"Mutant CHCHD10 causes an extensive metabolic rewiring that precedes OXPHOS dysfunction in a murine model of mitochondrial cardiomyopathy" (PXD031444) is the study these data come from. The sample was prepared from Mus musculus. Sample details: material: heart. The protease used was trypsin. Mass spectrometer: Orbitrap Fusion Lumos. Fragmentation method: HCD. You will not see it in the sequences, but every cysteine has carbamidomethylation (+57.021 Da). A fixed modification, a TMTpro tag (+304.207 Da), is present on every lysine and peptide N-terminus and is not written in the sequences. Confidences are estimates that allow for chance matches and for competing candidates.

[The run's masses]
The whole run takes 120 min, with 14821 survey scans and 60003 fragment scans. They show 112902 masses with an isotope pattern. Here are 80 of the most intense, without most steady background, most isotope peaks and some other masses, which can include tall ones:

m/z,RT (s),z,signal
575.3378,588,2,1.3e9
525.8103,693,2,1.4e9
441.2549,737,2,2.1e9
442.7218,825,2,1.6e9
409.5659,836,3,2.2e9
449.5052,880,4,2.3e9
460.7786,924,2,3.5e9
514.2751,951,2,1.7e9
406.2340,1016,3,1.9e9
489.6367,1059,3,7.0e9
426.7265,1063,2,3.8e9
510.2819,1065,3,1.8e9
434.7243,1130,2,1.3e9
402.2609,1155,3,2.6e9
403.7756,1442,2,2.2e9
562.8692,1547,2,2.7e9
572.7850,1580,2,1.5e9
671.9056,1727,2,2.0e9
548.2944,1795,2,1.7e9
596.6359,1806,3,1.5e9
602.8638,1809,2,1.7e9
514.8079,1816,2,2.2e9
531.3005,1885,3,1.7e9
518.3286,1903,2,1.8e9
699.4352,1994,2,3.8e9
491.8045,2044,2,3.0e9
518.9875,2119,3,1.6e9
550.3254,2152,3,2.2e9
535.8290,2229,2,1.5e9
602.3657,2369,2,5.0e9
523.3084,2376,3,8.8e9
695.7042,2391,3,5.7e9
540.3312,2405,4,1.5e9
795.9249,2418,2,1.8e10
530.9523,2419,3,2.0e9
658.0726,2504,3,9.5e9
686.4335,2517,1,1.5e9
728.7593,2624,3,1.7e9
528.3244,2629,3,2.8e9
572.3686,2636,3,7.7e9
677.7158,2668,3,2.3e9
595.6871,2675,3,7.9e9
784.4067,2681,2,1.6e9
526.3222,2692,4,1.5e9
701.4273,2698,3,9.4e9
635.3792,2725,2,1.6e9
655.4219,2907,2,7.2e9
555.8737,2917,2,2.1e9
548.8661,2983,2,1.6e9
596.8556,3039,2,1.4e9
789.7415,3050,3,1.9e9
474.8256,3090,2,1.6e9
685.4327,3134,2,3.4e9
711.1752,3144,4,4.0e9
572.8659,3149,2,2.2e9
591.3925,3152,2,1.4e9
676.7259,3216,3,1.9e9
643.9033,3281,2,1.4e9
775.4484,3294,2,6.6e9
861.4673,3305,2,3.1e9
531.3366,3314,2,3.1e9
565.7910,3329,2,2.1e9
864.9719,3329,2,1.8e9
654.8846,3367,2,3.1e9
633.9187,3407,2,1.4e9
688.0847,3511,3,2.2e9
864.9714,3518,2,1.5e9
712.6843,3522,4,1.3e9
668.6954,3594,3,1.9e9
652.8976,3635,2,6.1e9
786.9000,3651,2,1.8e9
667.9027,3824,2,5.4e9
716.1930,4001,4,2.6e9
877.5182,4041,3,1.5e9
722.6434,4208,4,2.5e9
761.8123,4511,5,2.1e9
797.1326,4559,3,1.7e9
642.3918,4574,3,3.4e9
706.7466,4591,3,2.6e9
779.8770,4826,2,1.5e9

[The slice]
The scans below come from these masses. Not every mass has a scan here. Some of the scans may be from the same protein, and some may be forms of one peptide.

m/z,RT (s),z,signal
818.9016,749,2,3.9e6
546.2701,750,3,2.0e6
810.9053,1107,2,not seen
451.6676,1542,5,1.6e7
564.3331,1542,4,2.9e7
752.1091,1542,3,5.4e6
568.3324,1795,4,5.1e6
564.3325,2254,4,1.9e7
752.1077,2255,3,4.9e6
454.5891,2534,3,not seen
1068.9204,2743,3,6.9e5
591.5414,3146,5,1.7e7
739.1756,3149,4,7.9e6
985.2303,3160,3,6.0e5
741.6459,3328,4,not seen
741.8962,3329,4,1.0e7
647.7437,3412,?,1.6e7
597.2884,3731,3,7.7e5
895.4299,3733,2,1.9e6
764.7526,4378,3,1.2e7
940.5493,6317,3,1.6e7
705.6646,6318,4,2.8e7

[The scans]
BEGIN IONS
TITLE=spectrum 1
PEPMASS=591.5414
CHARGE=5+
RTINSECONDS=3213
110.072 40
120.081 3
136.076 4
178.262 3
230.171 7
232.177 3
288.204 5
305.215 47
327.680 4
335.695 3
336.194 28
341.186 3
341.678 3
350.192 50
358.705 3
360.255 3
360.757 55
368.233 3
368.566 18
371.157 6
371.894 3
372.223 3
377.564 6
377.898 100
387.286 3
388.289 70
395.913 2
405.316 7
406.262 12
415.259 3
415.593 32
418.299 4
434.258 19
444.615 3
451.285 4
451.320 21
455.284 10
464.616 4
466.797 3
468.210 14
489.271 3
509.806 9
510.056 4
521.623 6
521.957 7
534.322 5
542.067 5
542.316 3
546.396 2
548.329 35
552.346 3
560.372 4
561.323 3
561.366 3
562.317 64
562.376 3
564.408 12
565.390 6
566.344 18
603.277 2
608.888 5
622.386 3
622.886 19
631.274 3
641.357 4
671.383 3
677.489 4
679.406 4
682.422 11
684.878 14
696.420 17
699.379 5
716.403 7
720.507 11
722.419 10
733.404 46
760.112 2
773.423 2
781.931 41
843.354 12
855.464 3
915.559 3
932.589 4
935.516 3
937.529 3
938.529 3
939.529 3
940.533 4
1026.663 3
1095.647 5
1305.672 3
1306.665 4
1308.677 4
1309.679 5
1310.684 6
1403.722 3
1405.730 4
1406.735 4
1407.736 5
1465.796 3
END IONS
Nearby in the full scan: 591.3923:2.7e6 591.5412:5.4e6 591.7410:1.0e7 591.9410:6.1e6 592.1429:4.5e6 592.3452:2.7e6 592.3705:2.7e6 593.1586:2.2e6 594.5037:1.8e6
Rank 1: EQHKLFPPSADYPDLRK [0.95]
From: Creatine kinase S-type, mitochondrial (Ckmt2, Q6P8J7)
Fragment matches: 451.32 (y1 +K), 720.51 (y3 +LR), 360.76 (y3++), 932.59 (y5 +PD), 466.80 (y5++), 1095.65 (y6 +Y), 548.33 (y6++), 641.36 (y8++ +AD), 684.88 (y9++ +S), 1465.80 (y10 +P), 733.40 (y10++), 489.27 (y10+++), 781.93 (y11++ +P), 521.62 (y11+++), 855.46 (y12++ +F), 434.26 (b1 +E), 562.32 (b2 +Q), 699.38 (b3 +H), 350.19 (b3++), 566.34 (b4++ +K), 377.90 (b4+++), 622.89 (b5++ +L), 415.59 (b5+++), 696.42 (b6++ +F), 464.62 (b6+++), 915.56 (y5-NH3), 773.42 (y11-NH3++), 341.19 (b3-H2O++), 341.68 (b3-NH3++), 406.26 (a1), 534.32 (a2), 671.38 (a3), 371.16 (internal-PSAD), 468.21 (internal-PPSAD), 546.40 (internal-KL), 631.27 (internal-PPSADY), 110.07 (Imm-H), 120.08 (Imm-F), 136.08 (Imm-Y), 305.22 (whole tag), 521.96 (y11+++ isotope)

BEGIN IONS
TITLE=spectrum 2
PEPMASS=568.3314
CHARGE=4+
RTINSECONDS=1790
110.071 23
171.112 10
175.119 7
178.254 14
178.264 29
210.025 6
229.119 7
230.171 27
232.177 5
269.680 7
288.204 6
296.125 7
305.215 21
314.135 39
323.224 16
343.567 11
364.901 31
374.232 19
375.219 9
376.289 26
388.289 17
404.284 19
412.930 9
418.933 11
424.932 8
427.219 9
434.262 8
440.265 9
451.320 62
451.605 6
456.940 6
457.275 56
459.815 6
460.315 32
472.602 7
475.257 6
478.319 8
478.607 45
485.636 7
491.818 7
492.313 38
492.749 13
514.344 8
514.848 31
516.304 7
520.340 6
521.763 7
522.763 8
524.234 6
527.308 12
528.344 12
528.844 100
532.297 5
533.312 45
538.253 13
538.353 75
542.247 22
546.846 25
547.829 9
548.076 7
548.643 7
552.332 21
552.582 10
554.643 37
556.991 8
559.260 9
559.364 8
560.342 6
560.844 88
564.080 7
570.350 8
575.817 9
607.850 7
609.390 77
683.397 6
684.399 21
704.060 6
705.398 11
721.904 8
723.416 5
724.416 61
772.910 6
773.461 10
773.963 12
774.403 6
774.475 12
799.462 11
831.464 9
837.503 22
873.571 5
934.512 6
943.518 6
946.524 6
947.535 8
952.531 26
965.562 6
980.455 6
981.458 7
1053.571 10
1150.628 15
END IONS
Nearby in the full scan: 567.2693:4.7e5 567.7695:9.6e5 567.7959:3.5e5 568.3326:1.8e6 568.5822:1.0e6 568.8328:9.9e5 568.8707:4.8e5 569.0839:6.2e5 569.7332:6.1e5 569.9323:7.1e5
Rank 1: VM[Oxidation]KHPTDLDASK [0.99]
From: Creatine kinase S-type, mitochondrial (Ckmt2, Q6P8J7)
Fragment matches: 451.32 (y1 +K), 538.35 (y2 +S), 269.68 (y2++), 609.39 (y3 +A), 724.42 (y4 +D), 837.50 (y5 +L), 952.53 (y6 +D), 1053.57 (y7 +T), 1150.63 (y8 +P), 575.82 (y8++), 404.28 (b1 +V), 492.31 (b3++ +M[Oxidation]K), 560.84 (b4++ +H), 374.23 (b4+++), 440.27 (b6+++ +PT), 478.61 (b7+++ +D), 516.30 (b8+++ +L), 831.46 (b9++ +D), 554.64 (b9+++), 520.34 (y2-H2O), 934.51 (y6-H2O), 533.31 (b2-H2O), 552.33 (b4-NH3++), 376.29 (a1), 564.08 (p-NH3++++), 229.12 (internal-DL), 296.13 (internal-PTD-H2O), 314.14 (internal-PTD), 427.22 (internal-PTDL), 542.25 (internal-PTDLD), 110.07 (Imm-H), 305.22 (whole tag)

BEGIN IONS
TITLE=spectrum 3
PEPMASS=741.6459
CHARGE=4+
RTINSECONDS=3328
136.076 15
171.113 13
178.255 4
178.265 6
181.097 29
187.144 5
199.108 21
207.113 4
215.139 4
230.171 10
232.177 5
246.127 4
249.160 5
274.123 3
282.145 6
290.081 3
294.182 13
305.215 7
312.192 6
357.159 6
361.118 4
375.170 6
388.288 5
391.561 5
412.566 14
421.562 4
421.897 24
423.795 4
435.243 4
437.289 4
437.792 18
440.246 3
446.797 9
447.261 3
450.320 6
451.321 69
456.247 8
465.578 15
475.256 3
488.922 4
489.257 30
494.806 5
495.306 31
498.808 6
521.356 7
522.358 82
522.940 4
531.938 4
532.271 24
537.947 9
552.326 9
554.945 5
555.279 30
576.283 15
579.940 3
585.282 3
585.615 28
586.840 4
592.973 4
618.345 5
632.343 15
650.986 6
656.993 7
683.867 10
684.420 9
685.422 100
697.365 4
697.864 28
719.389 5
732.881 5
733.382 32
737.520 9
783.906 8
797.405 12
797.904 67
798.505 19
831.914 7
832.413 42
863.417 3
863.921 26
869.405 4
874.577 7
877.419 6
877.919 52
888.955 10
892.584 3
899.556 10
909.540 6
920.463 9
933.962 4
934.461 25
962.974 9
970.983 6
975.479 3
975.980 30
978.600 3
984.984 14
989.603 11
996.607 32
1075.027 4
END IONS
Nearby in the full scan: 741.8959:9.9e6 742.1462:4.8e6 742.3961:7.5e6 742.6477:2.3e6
Rank 1: KHNNCMAECLTPTIYAK [0.90]
From: Creatine kinase S-type, mitochondrial (Ckmt2, Q6P8J7)
Fragment matches: 451.32 (y1 +K), 522.36 (y2 +A), 685.42 (y3 +Y), 798.51 (y4 +I), 899.56 (y5 +T), 996.61 (y6 +P), 498.81 (y6++), 737.52 (b1 +K), 874.58 (b2 +H), 437.79 (b2++), 494.81 (b3++ +N), 421.56 (b5+++ +NC), 697.37 (b6++ +M), 732.88 (b7++ +A), 488.92 (b7+++), 797.41 (b8++ +E), 531.94 (b8+++), 877.42 (b9++ +C), 585.28 (b9+++), 933.96 (b10++ +L), 978.60 (y6-H2O), 975.48 (b11-H2O++), 975.98 (b11-NH3++), 1075.03 (b13-NH3++), 294.18 (internal-LTP-H2O), 312.19 (internal-LTP), 357.16 (internal-CLT-H2O), 361.12 (internal-AEC), 375.17 (internal-CLT), 475.26 (internal-PTIY), 136.08 (Imm-Y), 305.22 (whole tag)

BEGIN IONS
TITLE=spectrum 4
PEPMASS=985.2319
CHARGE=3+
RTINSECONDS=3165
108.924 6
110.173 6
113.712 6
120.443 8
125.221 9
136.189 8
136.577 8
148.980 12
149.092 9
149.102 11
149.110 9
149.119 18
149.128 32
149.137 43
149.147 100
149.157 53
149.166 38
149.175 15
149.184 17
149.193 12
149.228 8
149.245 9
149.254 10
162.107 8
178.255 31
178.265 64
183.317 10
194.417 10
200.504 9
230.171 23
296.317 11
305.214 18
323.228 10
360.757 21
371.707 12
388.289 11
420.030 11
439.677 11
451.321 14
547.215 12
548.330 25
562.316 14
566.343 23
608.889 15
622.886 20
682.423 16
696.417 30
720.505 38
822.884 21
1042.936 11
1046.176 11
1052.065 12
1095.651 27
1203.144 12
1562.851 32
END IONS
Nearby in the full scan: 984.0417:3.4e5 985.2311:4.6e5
The same neutral mass as scan 1, at another charge. Recurring here: scan 1's b4++, b5++, b6++, y1, y3, y3++, y6 and y6++.
Rank 1: EQHKLFPPSADYPDLRK [0.90]
From: Creatine kinase S-type, mitochondrial (Ckmt2, Q6P8J7)
Fragment matches: 451.32 (y1 +K), 720.51 (y3 +LR), 360.76 (y3++), 1095.65 (y6 +YPD), 548.33 (y6++), 1562.85 (y11), 562.32 (b2 +EQ), 566.34 (b4++ +HK), 622.89 (b5++ +L), 696.42 (b6++ +F), 305.21 (whole tag)

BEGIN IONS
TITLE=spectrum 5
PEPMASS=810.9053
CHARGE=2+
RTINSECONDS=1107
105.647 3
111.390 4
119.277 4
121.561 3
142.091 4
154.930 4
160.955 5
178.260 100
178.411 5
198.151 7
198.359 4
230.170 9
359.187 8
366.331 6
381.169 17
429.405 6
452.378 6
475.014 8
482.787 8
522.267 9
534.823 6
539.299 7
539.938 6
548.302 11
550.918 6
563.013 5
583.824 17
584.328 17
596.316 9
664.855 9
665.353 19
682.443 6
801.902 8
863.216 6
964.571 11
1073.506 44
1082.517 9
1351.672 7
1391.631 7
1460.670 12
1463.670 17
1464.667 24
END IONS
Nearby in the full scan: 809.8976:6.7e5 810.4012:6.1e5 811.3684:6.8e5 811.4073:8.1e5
Rank 1: GADGTSTMGPP[Oxidation]GPR [0.35]; alternatively something unlisted [0.65]
From: Collagen alpha-1(XV) chain (Col15a1, O35206), if the peptide is right
Fragment matches: 539.30 (y5), 596.32 (y6 +G), 1073.51 (y11), 548.30 (b3 +GAD), 1082.52 (b9), 522.27 (y5-NH3), 801.90 (p-H2O++)

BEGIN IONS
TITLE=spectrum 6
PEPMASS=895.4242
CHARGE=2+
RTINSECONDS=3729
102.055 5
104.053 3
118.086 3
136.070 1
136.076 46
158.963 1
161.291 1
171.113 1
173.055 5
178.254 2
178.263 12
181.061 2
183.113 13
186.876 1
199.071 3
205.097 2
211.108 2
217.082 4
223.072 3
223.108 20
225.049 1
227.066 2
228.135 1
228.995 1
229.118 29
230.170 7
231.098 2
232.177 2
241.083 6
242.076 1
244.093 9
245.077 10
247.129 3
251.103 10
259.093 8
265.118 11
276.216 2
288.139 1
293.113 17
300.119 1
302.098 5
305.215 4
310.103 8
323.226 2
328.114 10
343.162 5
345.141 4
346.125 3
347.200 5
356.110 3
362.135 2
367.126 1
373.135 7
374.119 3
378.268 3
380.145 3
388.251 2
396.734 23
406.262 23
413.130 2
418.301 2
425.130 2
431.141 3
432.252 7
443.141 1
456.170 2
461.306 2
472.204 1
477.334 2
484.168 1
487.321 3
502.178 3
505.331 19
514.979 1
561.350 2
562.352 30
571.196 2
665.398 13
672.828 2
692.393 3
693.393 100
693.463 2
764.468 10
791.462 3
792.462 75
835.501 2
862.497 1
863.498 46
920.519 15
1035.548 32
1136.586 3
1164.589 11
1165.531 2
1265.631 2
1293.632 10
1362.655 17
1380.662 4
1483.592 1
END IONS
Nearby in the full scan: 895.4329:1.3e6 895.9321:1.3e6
Rank 1: TVGMVAGDEESYEV [0.90]
From: Creatine kinase S-type, mitochondrial (Ckmt2, Q6P8J7)
Fragment matches: 118.09 (y1 +V), 247.13 (y2 +E), 406.26 (b1 +T), 505.33 (b2 +V), 562.35 (b3 +G), 693.39 (b4 +M), 792.46 (b5 +V), 863.50 (b6 +A), 920.52 (b7 +G), 1035.55 (b8 +D), 1164.59 (b9 +E), 1293.63 (b10 +E), 1380.66 (b11 +S), 229.12 (y2-H2O), 487.32 (b2-H2O), 1362.66 (b11-H2O), 378.27 (a1), 477.33 (a2), 665.40 (a4), 764.47 (a5), 835.50 (a6), 1265.63 (a10), 171.11 (internal-VA), 173.06 (internal-GD), 199.07 (internal-ES-H2O), 217.08 (internal-ES), 223.11 (internal-SY-CO), 227.07 (internal-DE-H2O), 228.14 (internal-VAG), 231.10 (internal-EE-CO), 241.08 (internal-EE-H2O), 244.09 (internal-AGD), 245.08 (internal-DE), 251.10 (internal-SY), 259.09 (internal-EE), 265.12 (internal-YE-CO), 288.14 (internal-VGM), 293.11 (internal-YE), 302.10 (internal-GDE), 328.11 (internal-EES-H2O), 343.16 (internal-VAGD), 346.13 (internal-EES), 356.11 (internal-DEE-H2O), 362.14 (internal-ESY-H2O), 373.14 (internal-AGDE), 374.12 (internal-DEE), 380.15 (internal-ESY), 431.14 (internal-GDEE), 102.06 (Imm-E), 104.05 (Imm-M), 136.08 (Imm-Y), 305.22 (whole tag)

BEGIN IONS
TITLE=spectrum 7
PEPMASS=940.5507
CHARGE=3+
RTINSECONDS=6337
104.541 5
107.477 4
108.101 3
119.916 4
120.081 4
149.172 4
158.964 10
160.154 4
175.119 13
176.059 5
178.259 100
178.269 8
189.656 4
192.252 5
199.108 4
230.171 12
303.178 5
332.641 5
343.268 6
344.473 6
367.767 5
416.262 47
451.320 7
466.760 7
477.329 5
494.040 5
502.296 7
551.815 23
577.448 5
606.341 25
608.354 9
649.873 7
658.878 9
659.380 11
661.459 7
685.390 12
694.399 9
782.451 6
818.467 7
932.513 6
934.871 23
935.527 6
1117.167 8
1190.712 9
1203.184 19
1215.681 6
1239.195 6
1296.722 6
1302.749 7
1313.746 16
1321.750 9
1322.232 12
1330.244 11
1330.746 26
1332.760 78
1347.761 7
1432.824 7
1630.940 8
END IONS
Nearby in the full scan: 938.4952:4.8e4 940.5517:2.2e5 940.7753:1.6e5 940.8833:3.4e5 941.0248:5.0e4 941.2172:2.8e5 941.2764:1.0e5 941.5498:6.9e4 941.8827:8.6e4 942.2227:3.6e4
Rank 1: REVENVAITALEGLKGDLAGR [0.99]
From: Creatine kinase S-type, mitochondrial (Ckmt2, Q6P8J7)
Fragment matches: 175.12 (y1 +R), 303.18 (y3 +AG), 416.26 (y4 +L), 1190.71 (y9), 818.47 (b4), 932.51 (b5 +N), 466.76 (b5++), 551.82 (b7++ +VA), 608.35 (b8++ +I), 658.88 (b9++ +T), 694.40 (b10++ +A), 502.30 (y7-NH3++), 1302.75 (y10-NH3), 649.87 (b9-H2O++), 685.39 (b10-H2O++), 934.87 (p-NH3+++), 659.38 (b9++ isotope)

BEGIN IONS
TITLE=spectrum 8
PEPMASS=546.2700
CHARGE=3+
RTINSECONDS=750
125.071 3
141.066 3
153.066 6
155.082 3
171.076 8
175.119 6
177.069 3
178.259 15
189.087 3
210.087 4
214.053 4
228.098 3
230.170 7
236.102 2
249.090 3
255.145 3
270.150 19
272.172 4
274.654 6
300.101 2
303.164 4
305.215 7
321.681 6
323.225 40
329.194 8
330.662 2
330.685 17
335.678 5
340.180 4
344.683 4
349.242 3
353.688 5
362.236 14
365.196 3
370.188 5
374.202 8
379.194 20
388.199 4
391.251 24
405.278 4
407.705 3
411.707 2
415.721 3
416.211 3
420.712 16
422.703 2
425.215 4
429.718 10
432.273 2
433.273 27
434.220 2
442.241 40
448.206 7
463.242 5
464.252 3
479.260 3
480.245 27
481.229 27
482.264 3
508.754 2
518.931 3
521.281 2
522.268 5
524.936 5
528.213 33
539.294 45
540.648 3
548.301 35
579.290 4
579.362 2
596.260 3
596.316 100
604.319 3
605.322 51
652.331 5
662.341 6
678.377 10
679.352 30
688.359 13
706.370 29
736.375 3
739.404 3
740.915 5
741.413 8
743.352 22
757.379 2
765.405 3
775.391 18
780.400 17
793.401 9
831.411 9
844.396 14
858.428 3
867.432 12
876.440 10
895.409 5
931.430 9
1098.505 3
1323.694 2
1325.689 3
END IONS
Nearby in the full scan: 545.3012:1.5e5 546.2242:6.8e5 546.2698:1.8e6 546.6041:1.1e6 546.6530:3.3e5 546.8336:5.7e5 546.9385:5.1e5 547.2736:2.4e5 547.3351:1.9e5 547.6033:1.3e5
Rank 1: GADGTSTM[Oxidation]GPP[Oxidation]GPR [0.90]
From: Collagen alpha-1(XV) chain (Col15a1, O35206)
Fragment matches: 175.12 (y1 +R), 272.17 (y2 +P), 329.19 (y3 +G), 442.24 (y4 +P[Oxidation]), 539.29 (y5 +P), 270.15 (y5++), 596.32 (y6 +G), 743.35 (y7 +M[Oxidation]), 844.40 (y8 +T), 422.70 (y8++), 931.43 (y9 +S), 362.24 (b1 +G), 433.27 (b2 +A), 548.30 (b3 +D), 605.32 (b4 +G), 706.37 (b5 +T), 793.40 (b6 +S), 1098.51 (b9 +TM[Oxidation]G), 255.15 (y2-NH3), 425.22 (y4-NH3), 522.27 (y5-NH3), 579.29 (y6-NH3), 679.35 (y7-CH4SO), 780.40 (y8-CH4SO), 867.43 (y9-CH4SO), 688.36 (b5-H2O), 775.39 (b6-H2O), 876.44 (b7-H2O), 405.28 (a2), 678.38 (a5), 765.41 (a6), 524.94 (p-CH4SO+++), 155.08 (internal-GP), 171.08 (internal-P[Oxidation]G), 189.09 (internal-TS), 249.09 (internal-TM[Oxidation]), 305.22 (whole tag)

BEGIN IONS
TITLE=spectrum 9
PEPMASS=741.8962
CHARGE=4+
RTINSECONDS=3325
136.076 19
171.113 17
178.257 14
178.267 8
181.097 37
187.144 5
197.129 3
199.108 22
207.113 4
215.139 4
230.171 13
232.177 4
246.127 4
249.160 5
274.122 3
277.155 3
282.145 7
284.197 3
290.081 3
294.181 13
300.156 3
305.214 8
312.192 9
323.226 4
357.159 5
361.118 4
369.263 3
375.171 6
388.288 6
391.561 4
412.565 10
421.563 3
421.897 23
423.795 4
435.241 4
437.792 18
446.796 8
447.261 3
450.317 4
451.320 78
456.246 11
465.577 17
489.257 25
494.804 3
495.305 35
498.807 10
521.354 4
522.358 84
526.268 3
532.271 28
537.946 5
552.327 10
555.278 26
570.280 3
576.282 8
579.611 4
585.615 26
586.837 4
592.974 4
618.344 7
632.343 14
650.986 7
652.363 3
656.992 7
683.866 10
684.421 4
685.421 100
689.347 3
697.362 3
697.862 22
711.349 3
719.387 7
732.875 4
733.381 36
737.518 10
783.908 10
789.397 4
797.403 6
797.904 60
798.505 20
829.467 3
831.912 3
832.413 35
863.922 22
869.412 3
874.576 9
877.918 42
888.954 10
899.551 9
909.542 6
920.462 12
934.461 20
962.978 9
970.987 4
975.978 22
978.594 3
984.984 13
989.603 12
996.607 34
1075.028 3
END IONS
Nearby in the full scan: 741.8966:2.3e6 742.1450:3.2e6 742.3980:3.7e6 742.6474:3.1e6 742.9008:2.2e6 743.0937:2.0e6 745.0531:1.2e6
Compared with scan 3, this peptide measures about 1.00 Da heavier. Shared peaks include that scan's b2++, y1, y2, y3, y4, y5, y6 and y6++. Shifted by that mass, divided by the ion's charge: that scan's b3++ to 495.31, b5+++ to 421.90, b6++ to 697.86, b7++ to 733.38, b7+++ to 489.26.
Rank 1: KHN[Deamidated]NCMAECLTPTIYAK [0.99]
From: Creatine kinase S-type, mitochondrial (Ckmt2, Q6P8J7)
Fragment matches: 451.32 (y1 +K), 522.36 (y2 +A), 685.42 (y3 +Y), 798.51 (y4 +I), 899.55 (y5 +T), 996.61 (y6 +P), 498.81 (y6++), 737.52 (b1 +K), 369.26 (b1++), 874.58 (b2 +H), 437.79 (b2++), 989.60 (b3 +N[Deamidated]), 495.31 (b3++), 552.33 (b4++ +N), 632.34 (b5++ +C), 421.90 (b5+++), 697.86 (b6++ +M), 465.58 (b6+++), 733.38 (b7++ +A), 489.26 (b7+++), 797.90 (b8++ +E), 532.27 (b8+++), 877.92 (b9++ +C), 585.62 (b9+++), 934.46 (b10++ +L), 984.98 (b11++ +T), 656.99 (b11+++), 689.35 (b12+++ +P), 978.59 (y6-H2O), 789.40 (b8-NH3++), 869.41 (b9-NH3++), 975.98 (b11-H2O++), 1075.03 (b13-H2O++), 171.11 (internal-TP-CO), 181.10 (internal-TP-H2O), 187.14 (internal-LT-CO), 197.13 (internal-LT-H2O), 199.11 (internal-TP), 215.14 (internal-LT), 246.13 (internal-CL-CO), 249.16 (internal-IY-CO), 274.12 (internal-CL), 277.16 (internal-IY), 282.15 (internal-TPT-H2O), 290.08 (internal-EC), 294.18 (internal-LTP-H2O), 300.16 (internal-TPT), 312.19 (internal-LTP), 357.16 (internal-CLT-H2O), 361.12 (internal-AEC), 375.17 (internal-CLT), 136.08 (Imm-Y), 305.21 (whole tag)

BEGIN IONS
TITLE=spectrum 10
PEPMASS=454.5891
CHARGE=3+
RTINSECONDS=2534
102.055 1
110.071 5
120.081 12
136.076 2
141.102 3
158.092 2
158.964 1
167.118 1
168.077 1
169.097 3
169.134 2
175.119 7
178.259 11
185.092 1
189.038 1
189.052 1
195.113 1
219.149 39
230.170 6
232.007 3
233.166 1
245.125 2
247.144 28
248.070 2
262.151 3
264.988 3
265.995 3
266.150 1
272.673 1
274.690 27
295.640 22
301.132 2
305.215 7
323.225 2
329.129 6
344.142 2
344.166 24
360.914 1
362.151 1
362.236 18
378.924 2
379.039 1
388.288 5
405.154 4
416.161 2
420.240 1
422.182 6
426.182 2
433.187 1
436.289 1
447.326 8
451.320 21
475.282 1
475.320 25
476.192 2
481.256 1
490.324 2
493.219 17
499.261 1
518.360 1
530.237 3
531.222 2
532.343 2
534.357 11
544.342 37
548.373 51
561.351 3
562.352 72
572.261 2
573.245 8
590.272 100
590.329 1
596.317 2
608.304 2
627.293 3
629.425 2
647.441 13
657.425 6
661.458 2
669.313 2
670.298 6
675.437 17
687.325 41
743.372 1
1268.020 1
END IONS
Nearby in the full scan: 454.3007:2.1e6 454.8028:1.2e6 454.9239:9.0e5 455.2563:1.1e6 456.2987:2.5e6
Rank 1: GLSLPPACSR [0.99]
From: Creatine kinase S-type, mitochondrial (Ckmt2, Q6P8J7)
Fragment matches: 175.12 (y1 +R), 262.15 (y2 +S), 422.18 (y3 +C), 493.22 (y4 +A), 590.27 (y5 +P), 295.64 (y5++), 687.33 (y6 +P), 344.17 (y6++), 362.24 (b1 +G), 475.32 (b2 +L), 562.35 (b3 +S), 675.44 (b4 +L), 158.09 (y1-NH3), 245.13 (y2-NH3), 405.15 (y3-NH3), 476.19 (y4-NH3), 572.26 (y5-H2O), 573.25 (y5-NH3), 669.31 (y6-H2O), 670.30 (y6-NH3), 544.34 (b3-H2O), 657.43 (b4-H2O), 447.33 (a2), 534.36 (a3), 647.44 (a4), 141.10 (internal-PA-CO), 167.12 (internal-PP-CO), 169.10 (internal-PA), 195.11 (internal-PP), 248.07 (internal-CS), 266.15 (internal-PPA), 329.13 (internal-PAC), 416.16 (internal-PACS), 426.18 (internal-PPAC), 305.22 (whole tag)

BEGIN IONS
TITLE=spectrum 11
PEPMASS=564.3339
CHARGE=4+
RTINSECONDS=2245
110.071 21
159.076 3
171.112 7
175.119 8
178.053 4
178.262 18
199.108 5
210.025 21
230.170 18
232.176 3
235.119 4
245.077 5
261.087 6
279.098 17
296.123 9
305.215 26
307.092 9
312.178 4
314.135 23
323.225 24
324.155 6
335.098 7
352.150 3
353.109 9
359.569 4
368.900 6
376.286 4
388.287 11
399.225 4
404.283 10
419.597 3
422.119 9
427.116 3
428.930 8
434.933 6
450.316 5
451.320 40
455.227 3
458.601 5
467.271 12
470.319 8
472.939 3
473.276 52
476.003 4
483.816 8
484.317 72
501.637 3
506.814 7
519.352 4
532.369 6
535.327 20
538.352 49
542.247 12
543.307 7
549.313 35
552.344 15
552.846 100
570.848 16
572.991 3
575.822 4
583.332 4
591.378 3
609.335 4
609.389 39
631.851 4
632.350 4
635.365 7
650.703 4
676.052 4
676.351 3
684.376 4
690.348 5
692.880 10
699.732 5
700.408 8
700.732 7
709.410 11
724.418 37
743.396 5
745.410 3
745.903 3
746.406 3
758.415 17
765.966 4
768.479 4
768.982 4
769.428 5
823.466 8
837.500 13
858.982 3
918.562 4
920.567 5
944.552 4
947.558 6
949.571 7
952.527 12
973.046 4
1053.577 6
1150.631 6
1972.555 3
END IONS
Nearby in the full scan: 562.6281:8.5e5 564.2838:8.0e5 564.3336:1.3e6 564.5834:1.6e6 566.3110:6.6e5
Relative to scan 2, the neutral mass is about 15.99 Da lighter. The peaks in common include scan 2's y2, y3, y4, y5, y6, y7, y8 and y8++. Shifted by that mass, divided by the ion's charge: that scan's b3++ to 484.32, b4++ to 552.85, b4+++ to 368.90, b6+++ to 434.93, b7+++ to 473.28.
Rank 1: VMKHPTDLDASK [0.99]
From: Creatine kinase S-type, mitochondrial (Ckmt2, Q6P8J7)
Fragment matches: 451.32 (y1 +K), 538.35 (y2 +S), 609.39 (y3 +A), 724.42 (y4 +D), 837.50 (y5 +L), 952.53 (y6 +D), 1053.58 (y7 +T), 1150.63 (y8 +P), 575.82 (y8++), 404.28 (b1 +V), 535.33 (b2 +M), 484.32 (b3++ +K), 552.85 (b4++ +H), 368.90 (b4+++), 434.93 (b6+++ +PT), 709.41 (b7++ +D), 473.28 (b7+++), 823.47 (b9++ +LD), 549.31 (b9+++), 858.98 (b10++ +A), 572.99 (b10+++), 591.38 (y3-H2O), 700.41 (b7-H2O++), 376.29 (a1), 159.08 (internal-AS), 171.11 (internal-PT-CO), 199.11 (internal-PT), 235.12 (internal-HP), 296.12 (internal-PTD-H2O), 314.14 (internal-PTD), 542.25 (internal-PTDLD), 110.07 (Imm-H), 305.22 (whole tag)

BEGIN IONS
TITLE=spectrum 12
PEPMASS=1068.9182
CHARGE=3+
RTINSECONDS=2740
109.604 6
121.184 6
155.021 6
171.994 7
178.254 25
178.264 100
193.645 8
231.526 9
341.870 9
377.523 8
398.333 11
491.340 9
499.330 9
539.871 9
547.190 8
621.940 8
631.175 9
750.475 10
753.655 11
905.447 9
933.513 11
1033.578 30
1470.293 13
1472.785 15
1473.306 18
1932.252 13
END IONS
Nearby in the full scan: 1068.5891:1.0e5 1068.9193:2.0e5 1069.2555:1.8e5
Rank 1: not identified

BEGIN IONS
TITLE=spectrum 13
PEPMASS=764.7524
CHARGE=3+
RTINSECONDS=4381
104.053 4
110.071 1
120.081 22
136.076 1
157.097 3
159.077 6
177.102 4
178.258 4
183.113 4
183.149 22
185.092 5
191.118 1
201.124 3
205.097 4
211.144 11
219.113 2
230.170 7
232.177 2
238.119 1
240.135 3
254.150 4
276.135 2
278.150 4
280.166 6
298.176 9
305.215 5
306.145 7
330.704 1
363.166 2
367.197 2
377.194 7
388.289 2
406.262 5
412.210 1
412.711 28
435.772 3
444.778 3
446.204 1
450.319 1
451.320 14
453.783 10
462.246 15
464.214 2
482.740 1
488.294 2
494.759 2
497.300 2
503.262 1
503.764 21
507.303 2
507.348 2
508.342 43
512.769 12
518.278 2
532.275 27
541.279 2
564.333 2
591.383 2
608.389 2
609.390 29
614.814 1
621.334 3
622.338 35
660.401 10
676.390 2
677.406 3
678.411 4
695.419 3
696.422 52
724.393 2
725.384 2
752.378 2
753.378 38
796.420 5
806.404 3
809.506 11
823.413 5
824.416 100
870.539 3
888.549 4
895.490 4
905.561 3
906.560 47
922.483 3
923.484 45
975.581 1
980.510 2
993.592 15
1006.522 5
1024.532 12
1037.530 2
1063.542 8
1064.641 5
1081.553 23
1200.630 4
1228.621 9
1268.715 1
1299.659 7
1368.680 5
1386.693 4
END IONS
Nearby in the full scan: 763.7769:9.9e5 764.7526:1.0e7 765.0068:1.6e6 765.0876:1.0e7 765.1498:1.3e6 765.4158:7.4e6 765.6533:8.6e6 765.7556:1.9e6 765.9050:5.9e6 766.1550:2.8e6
Rank 1: TTDMAVTGFASPLSTGK [0.99]
From: Collagen alpha-1(XV) chain (Col15a1, O35206)
Fragment matches: 451.32 (y1 +K), 508.34 (y2 +G), 609.39 (y3 +T), 696.42 (y4 +S), 809.51 (y5 +L), 906.56 (y6 +P), 453.78 (y6++), 993.59 (y7 +S), 497.30 (y7++), 1268.72 (y10 +GFA), 406.26 (b1 +T), 622.34 (b3 +TD), 753.38 (b4 +M), 824.42 (b5 +A), 923.48 (b6 +V), 1024.53 (b7 +T), 1081.55 (b8 +G), 1228.62 (b9 +F), 1299.66 (b10 +A), 1386.69 (b11 +S), 591.38 (y3-H2O), 678.41 (y4-H2O), 888.55 (y6-H2O), 444.78 (y6-H2O++), 975.58 (y7-H2O), 488.29 (y7-H2O++), 806.40 (b5-H2O), 1006.52 (b7-H2O), 1063.54 (b8-H2O), 1368.68 (b11-H2O), 725.38 (a4), 796.42 (a5), 895.49 (a6), 1200.63 (a9), 157.10 (internal-SP-CO), 159.08 (internal-TG), 177.10 (internal-GF-CO), 183.11 (internal-VT-H2O), 183.15 (internal-PL-CO), 185.09 (internal-SP), 191.12 (internal-FA-CO), 201.12 (internal-VT), 205.10 (internal-GF), 211.14 (internal-PL), 219.11 (internal-FA), 276.14 (internal-GFA), 280.17 (internal-SPL-H2O), 298.18 (internal-SPL), 306.15 (internal-TGF), 363.17 (internal-GFAS), 104.05 (Imm-M), 120.08 (Imm-F), 305.22 (whole tag)

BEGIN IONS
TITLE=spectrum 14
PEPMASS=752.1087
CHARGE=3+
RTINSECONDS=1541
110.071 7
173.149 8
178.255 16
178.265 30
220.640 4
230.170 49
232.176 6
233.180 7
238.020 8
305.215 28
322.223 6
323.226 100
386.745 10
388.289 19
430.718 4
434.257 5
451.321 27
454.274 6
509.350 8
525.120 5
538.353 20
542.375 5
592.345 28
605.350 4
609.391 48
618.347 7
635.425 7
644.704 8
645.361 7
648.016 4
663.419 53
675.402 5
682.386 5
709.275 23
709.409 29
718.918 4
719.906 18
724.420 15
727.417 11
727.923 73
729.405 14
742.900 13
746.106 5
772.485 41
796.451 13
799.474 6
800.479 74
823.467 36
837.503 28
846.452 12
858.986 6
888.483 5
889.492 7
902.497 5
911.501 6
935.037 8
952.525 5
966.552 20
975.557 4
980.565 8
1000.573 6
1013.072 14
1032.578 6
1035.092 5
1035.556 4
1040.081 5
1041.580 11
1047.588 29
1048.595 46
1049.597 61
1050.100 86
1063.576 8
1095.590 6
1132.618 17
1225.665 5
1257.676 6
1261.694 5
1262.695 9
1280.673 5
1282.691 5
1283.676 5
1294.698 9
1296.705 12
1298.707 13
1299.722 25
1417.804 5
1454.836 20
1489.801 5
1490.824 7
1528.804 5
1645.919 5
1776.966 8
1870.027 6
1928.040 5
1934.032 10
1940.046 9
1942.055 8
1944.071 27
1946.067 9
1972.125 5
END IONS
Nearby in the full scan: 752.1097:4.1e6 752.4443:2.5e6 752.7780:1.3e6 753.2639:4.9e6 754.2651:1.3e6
The same neutral mass as scan 11, at another charge, but 12 min earlier. The peaks in common include scan 11's b9++, b10++, y1, y2, y3, y4, y5 and y6.
Rank 1: VMKHPTDLDASK [0.99]
From: Creatine kinase S-type, mitochondrial (Ckmt2, Q6P8J7)
Fragment matches: 451.32 (y1 +K), 538.35 (y2 +S), 609.39 (y3 +A), 724.42 (y4 +D), 837.50 (y5 +L), 952.53 (y6 +D), 1417.80 (b7), 709.41 (b7++), 1645.92 (b9 +LD), 823.47 (b9++), 858.99 (b10++ +A), 902.50 (b11++ +S), 1035.56 (y7-H2O), 1132.62 (y8-H2O), 746.11 (p-H2O+++), 110.07 (Imm-H), 305.22 (whole tag)

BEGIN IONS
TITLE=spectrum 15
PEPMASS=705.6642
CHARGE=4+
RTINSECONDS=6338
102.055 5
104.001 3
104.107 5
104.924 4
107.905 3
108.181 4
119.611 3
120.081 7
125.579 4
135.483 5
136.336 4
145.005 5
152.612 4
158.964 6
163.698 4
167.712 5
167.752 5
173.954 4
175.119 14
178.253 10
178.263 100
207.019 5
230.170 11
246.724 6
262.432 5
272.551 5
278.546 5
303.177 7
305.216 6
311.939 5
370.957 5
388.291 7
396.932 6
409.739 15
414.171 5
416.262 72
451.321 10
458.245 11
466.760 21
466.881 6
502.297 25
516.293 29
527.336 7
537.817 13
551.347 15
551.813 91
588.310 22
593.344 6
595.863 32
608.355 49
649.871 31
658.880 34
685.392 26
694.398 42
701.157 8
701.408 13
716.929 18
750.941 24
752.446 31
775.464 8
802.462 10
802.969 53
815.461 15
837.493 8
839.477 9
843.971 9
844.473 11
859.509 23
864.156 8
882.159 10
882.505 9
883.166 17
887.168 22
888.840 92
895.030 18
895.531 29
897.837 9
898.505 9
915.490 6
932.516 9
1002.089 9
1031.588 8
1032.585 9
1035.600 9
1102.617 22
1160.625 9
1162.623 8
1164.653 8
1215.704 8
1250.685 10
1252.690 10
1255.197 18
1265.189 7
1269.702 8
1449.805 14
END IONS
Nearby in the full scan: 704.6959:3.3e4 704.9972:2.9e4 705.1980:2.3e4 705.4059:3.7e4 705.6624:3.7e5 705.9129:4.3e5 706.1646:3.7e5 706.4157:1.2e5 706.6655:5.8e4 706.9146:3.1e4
Same neutral mass as scan 7, in a different charge state and at about the same time. Recurring here: that scan's b5++, b7++, b8++, b9++, b10++, y1, y3 and y4.
Rank 1: REVENVAITALEGLKGDLAGR [0.99]
From: Creatine kinase S-type, mitochondrial (Ckmt2, Q6P8J7)
Fragment matches: 175.12 (y1 +R), 303.18 (y3 +AG), 416.26 (y4 +L), 588.31 (y6 +GD), 595.86 (y9++ +GLK), 716.93 (y11++ +LE), 752.45 (y12++ +A), 802.97 (y13++ +T), 859.51 (y14++ +I), 895.03 (y15++ +A), 409.74 (b4++), 932.52 (b5 +N), 466.76 (b5++), 1031.59 (b6 +V), 516.29 (b6++), 1102.62 (b7 +A), 551.81 (b7++), 1215.70 (b8 +I), 608.36 (b8++), 658.88 (b9++ +T), 694.40 (b10++ +A), 750.94 (b11++ +L), 815.46 (b12++ +E), 843.97 (b13++ +G), 882.51 (b20+++), 502.30 (y7-NH3++), 915.49 (b5-NH3), 458.25 (b5-NH3++), 649.87 (b9-H2O++), 685.39 (b10-H2O++), 701.16 (p-H2O++++), 701.41 (p-NH3++++), 102.06 (Imm-E), 305.22 (whole tag), 844.47 (b13++ isotope), 895.53 (y15++ isotope), 1032.59 (b6 isotope)

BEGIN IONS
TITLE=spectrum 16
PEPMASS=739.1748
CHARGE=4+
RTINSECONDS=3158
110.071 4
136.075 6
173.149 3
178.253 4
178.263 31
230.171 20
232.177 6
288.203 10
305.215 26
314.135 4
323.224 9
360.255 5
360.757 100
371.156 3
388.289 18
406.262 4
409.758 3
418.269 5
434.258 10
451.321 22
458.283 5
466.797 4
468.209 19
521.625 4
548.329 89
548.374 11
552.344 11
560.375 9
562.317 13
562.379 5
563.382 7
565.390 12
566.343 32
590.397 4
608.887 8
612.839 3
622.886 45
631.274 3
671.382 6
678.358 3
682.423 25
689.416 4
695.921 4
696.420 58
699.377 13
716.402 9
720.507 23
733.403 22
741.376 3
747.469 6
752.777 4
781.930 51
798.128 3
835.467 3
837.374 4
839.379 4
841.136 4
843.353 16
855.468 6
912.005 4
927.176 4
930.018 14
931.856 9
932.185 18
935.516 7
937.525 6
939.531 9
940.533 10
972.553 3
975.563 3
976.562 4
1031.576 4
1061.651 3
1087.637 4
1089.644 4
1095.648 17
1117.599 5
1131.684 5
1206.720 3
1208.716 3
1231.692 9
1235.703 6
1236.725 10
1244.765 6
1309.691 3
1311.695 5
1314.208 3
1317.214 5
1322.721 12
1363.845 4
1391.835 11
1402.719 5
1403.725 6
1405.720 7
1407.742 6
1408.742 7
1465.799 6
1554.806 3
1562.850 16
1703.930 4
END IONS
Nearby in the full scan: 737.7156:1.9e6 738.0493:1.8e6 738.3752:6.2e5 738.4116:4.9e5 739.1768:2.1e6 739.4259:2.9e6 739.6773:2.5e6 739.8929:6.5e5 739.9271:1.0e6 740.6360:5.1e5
Same neutral mass as scan 1, at another charge. The peaks in common include scan 1's y5++, y6, y6++, y10, y10++, y11++, y11+++ and y12++.
Rank 1: EQHKLFPPSADYPDLRK [0.99]
From: Creatine kinase S-type, mitochondrial (Ckmt2, Q6P8J7)
Fragment matches: 451.32 (y1 +K), 720.51 (y3 +LR), 360.76 (y3++), 418.27 (y4++ +D), 466.80 (y5++ +P), 1095.65 (y6 +Y), 548.33 (y6++), 1465.80 (y10), 733.40 (y10++), 1562.85 (y11 +P), 781.93 (y11++), 521.63 (y11+++), 855.47 (y12++ +F), 912.01 (y13++ +L), 798.13 (y15+++ +HK), 434.26 (b1 +E), 562.32 (b2 +Q), 699.38 (b3 +H), 1131.68 (b4 +K), 566.34 (b4++), 1244.77 (b5 +L), 622.89 (b5++), 1391.84 (b6 +F), 696.42 (b6++), 930.02 (b11++), 1117.60 (b14++ +YPD), 590.40 (y2-NH3), 409.76 (y4-NH3++), 458.28 (y5-NH3++), 406.26 (a1), 671.38 (a3), 1363.85 (a6), 371.16 (internal-PSAD), 468.21 (internal-PPSAD), 631.27 (internal-PPSADY), 110.07 (Imm-H), 136.08 (Imm-Y), 305.22 (whole tag)

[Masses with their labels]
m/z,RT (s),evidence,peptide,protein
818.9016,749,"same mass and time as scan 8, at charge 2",GADGTSTM[Oxidation]GPP[Oxidation]GPR,Col15a1
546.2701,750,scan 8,GADGTSTM[Oxidation]GPP[Oxidation]GPR,Col15a1
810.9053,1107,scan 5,GADGTSTMGPP[Oxidation]GPR (only a guess),"Col15a1, if the peptide is right"
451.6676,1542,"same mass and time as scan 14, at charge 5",VMKHPTDLDASK,Ckmt2
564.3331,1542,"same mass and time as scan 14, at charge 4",VMKHPTDLDASK,Ckmt2
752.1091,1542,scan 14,VMKHPTDLDASK,Ckmt2
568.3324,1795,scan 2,VM[Oxidation]KHPTDLDASK,Ckmt2
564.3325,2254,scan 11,VMKHPTDLDASK,Ckmt2
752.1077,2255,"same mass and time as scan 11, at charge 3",VMKHPTDLDASK,Ckmt2
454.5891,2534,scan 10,GLSLPPACSR,Ckmt2
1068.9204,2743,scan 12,unknown,-
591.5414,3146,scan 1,EQHKLFPPSADYPDLRK,Ckmt2
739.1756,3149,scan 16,EQHKLFPPSADYPDLRK,Ckmt2
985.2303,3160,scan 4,EQHKLFPPSADYPDLRK,Ckmt2
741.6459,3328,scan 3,KHNNCMAECLTPTIYAK,Ckmt2
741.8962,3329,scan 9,KHN[Deamidated]NCMAECLTPTIYAK,Ckmt2
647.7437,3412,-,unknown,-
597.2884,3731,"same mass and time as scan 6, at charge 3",TVGMVAGDEESYEV,Ckmt2
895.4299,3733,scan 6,TVGMVAGDEESYEV,Ckmt2
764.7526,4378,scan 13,TTDMAVTGFASPLSTGK,Col15a1
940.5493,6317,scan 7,REVENVAITALEGLKGDLAGR,Ckmt2
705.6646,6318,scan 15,REVENVAITALEGLKGDLAGR,Ckmt2

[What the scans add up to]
- Scans 1, 2, 3, 4, 6, 7, 9, 10, 11, 14, 15 and 16: 6 peptides of Creatine kinase S-type, mitochondrial (Ckmt2, Q6P8J7). These scans cover residues 43-75, 105-118, 138-149, 173-182 and 186-206 of its 419 residues.
- Scans 8 and 13: 2 peptides of Collagen alpha-1(XV) chain (Col15a1, O35206). These scans cover residues 764-777 and 1323-1339 of its 1367 residues. Scan 5 may belong here too.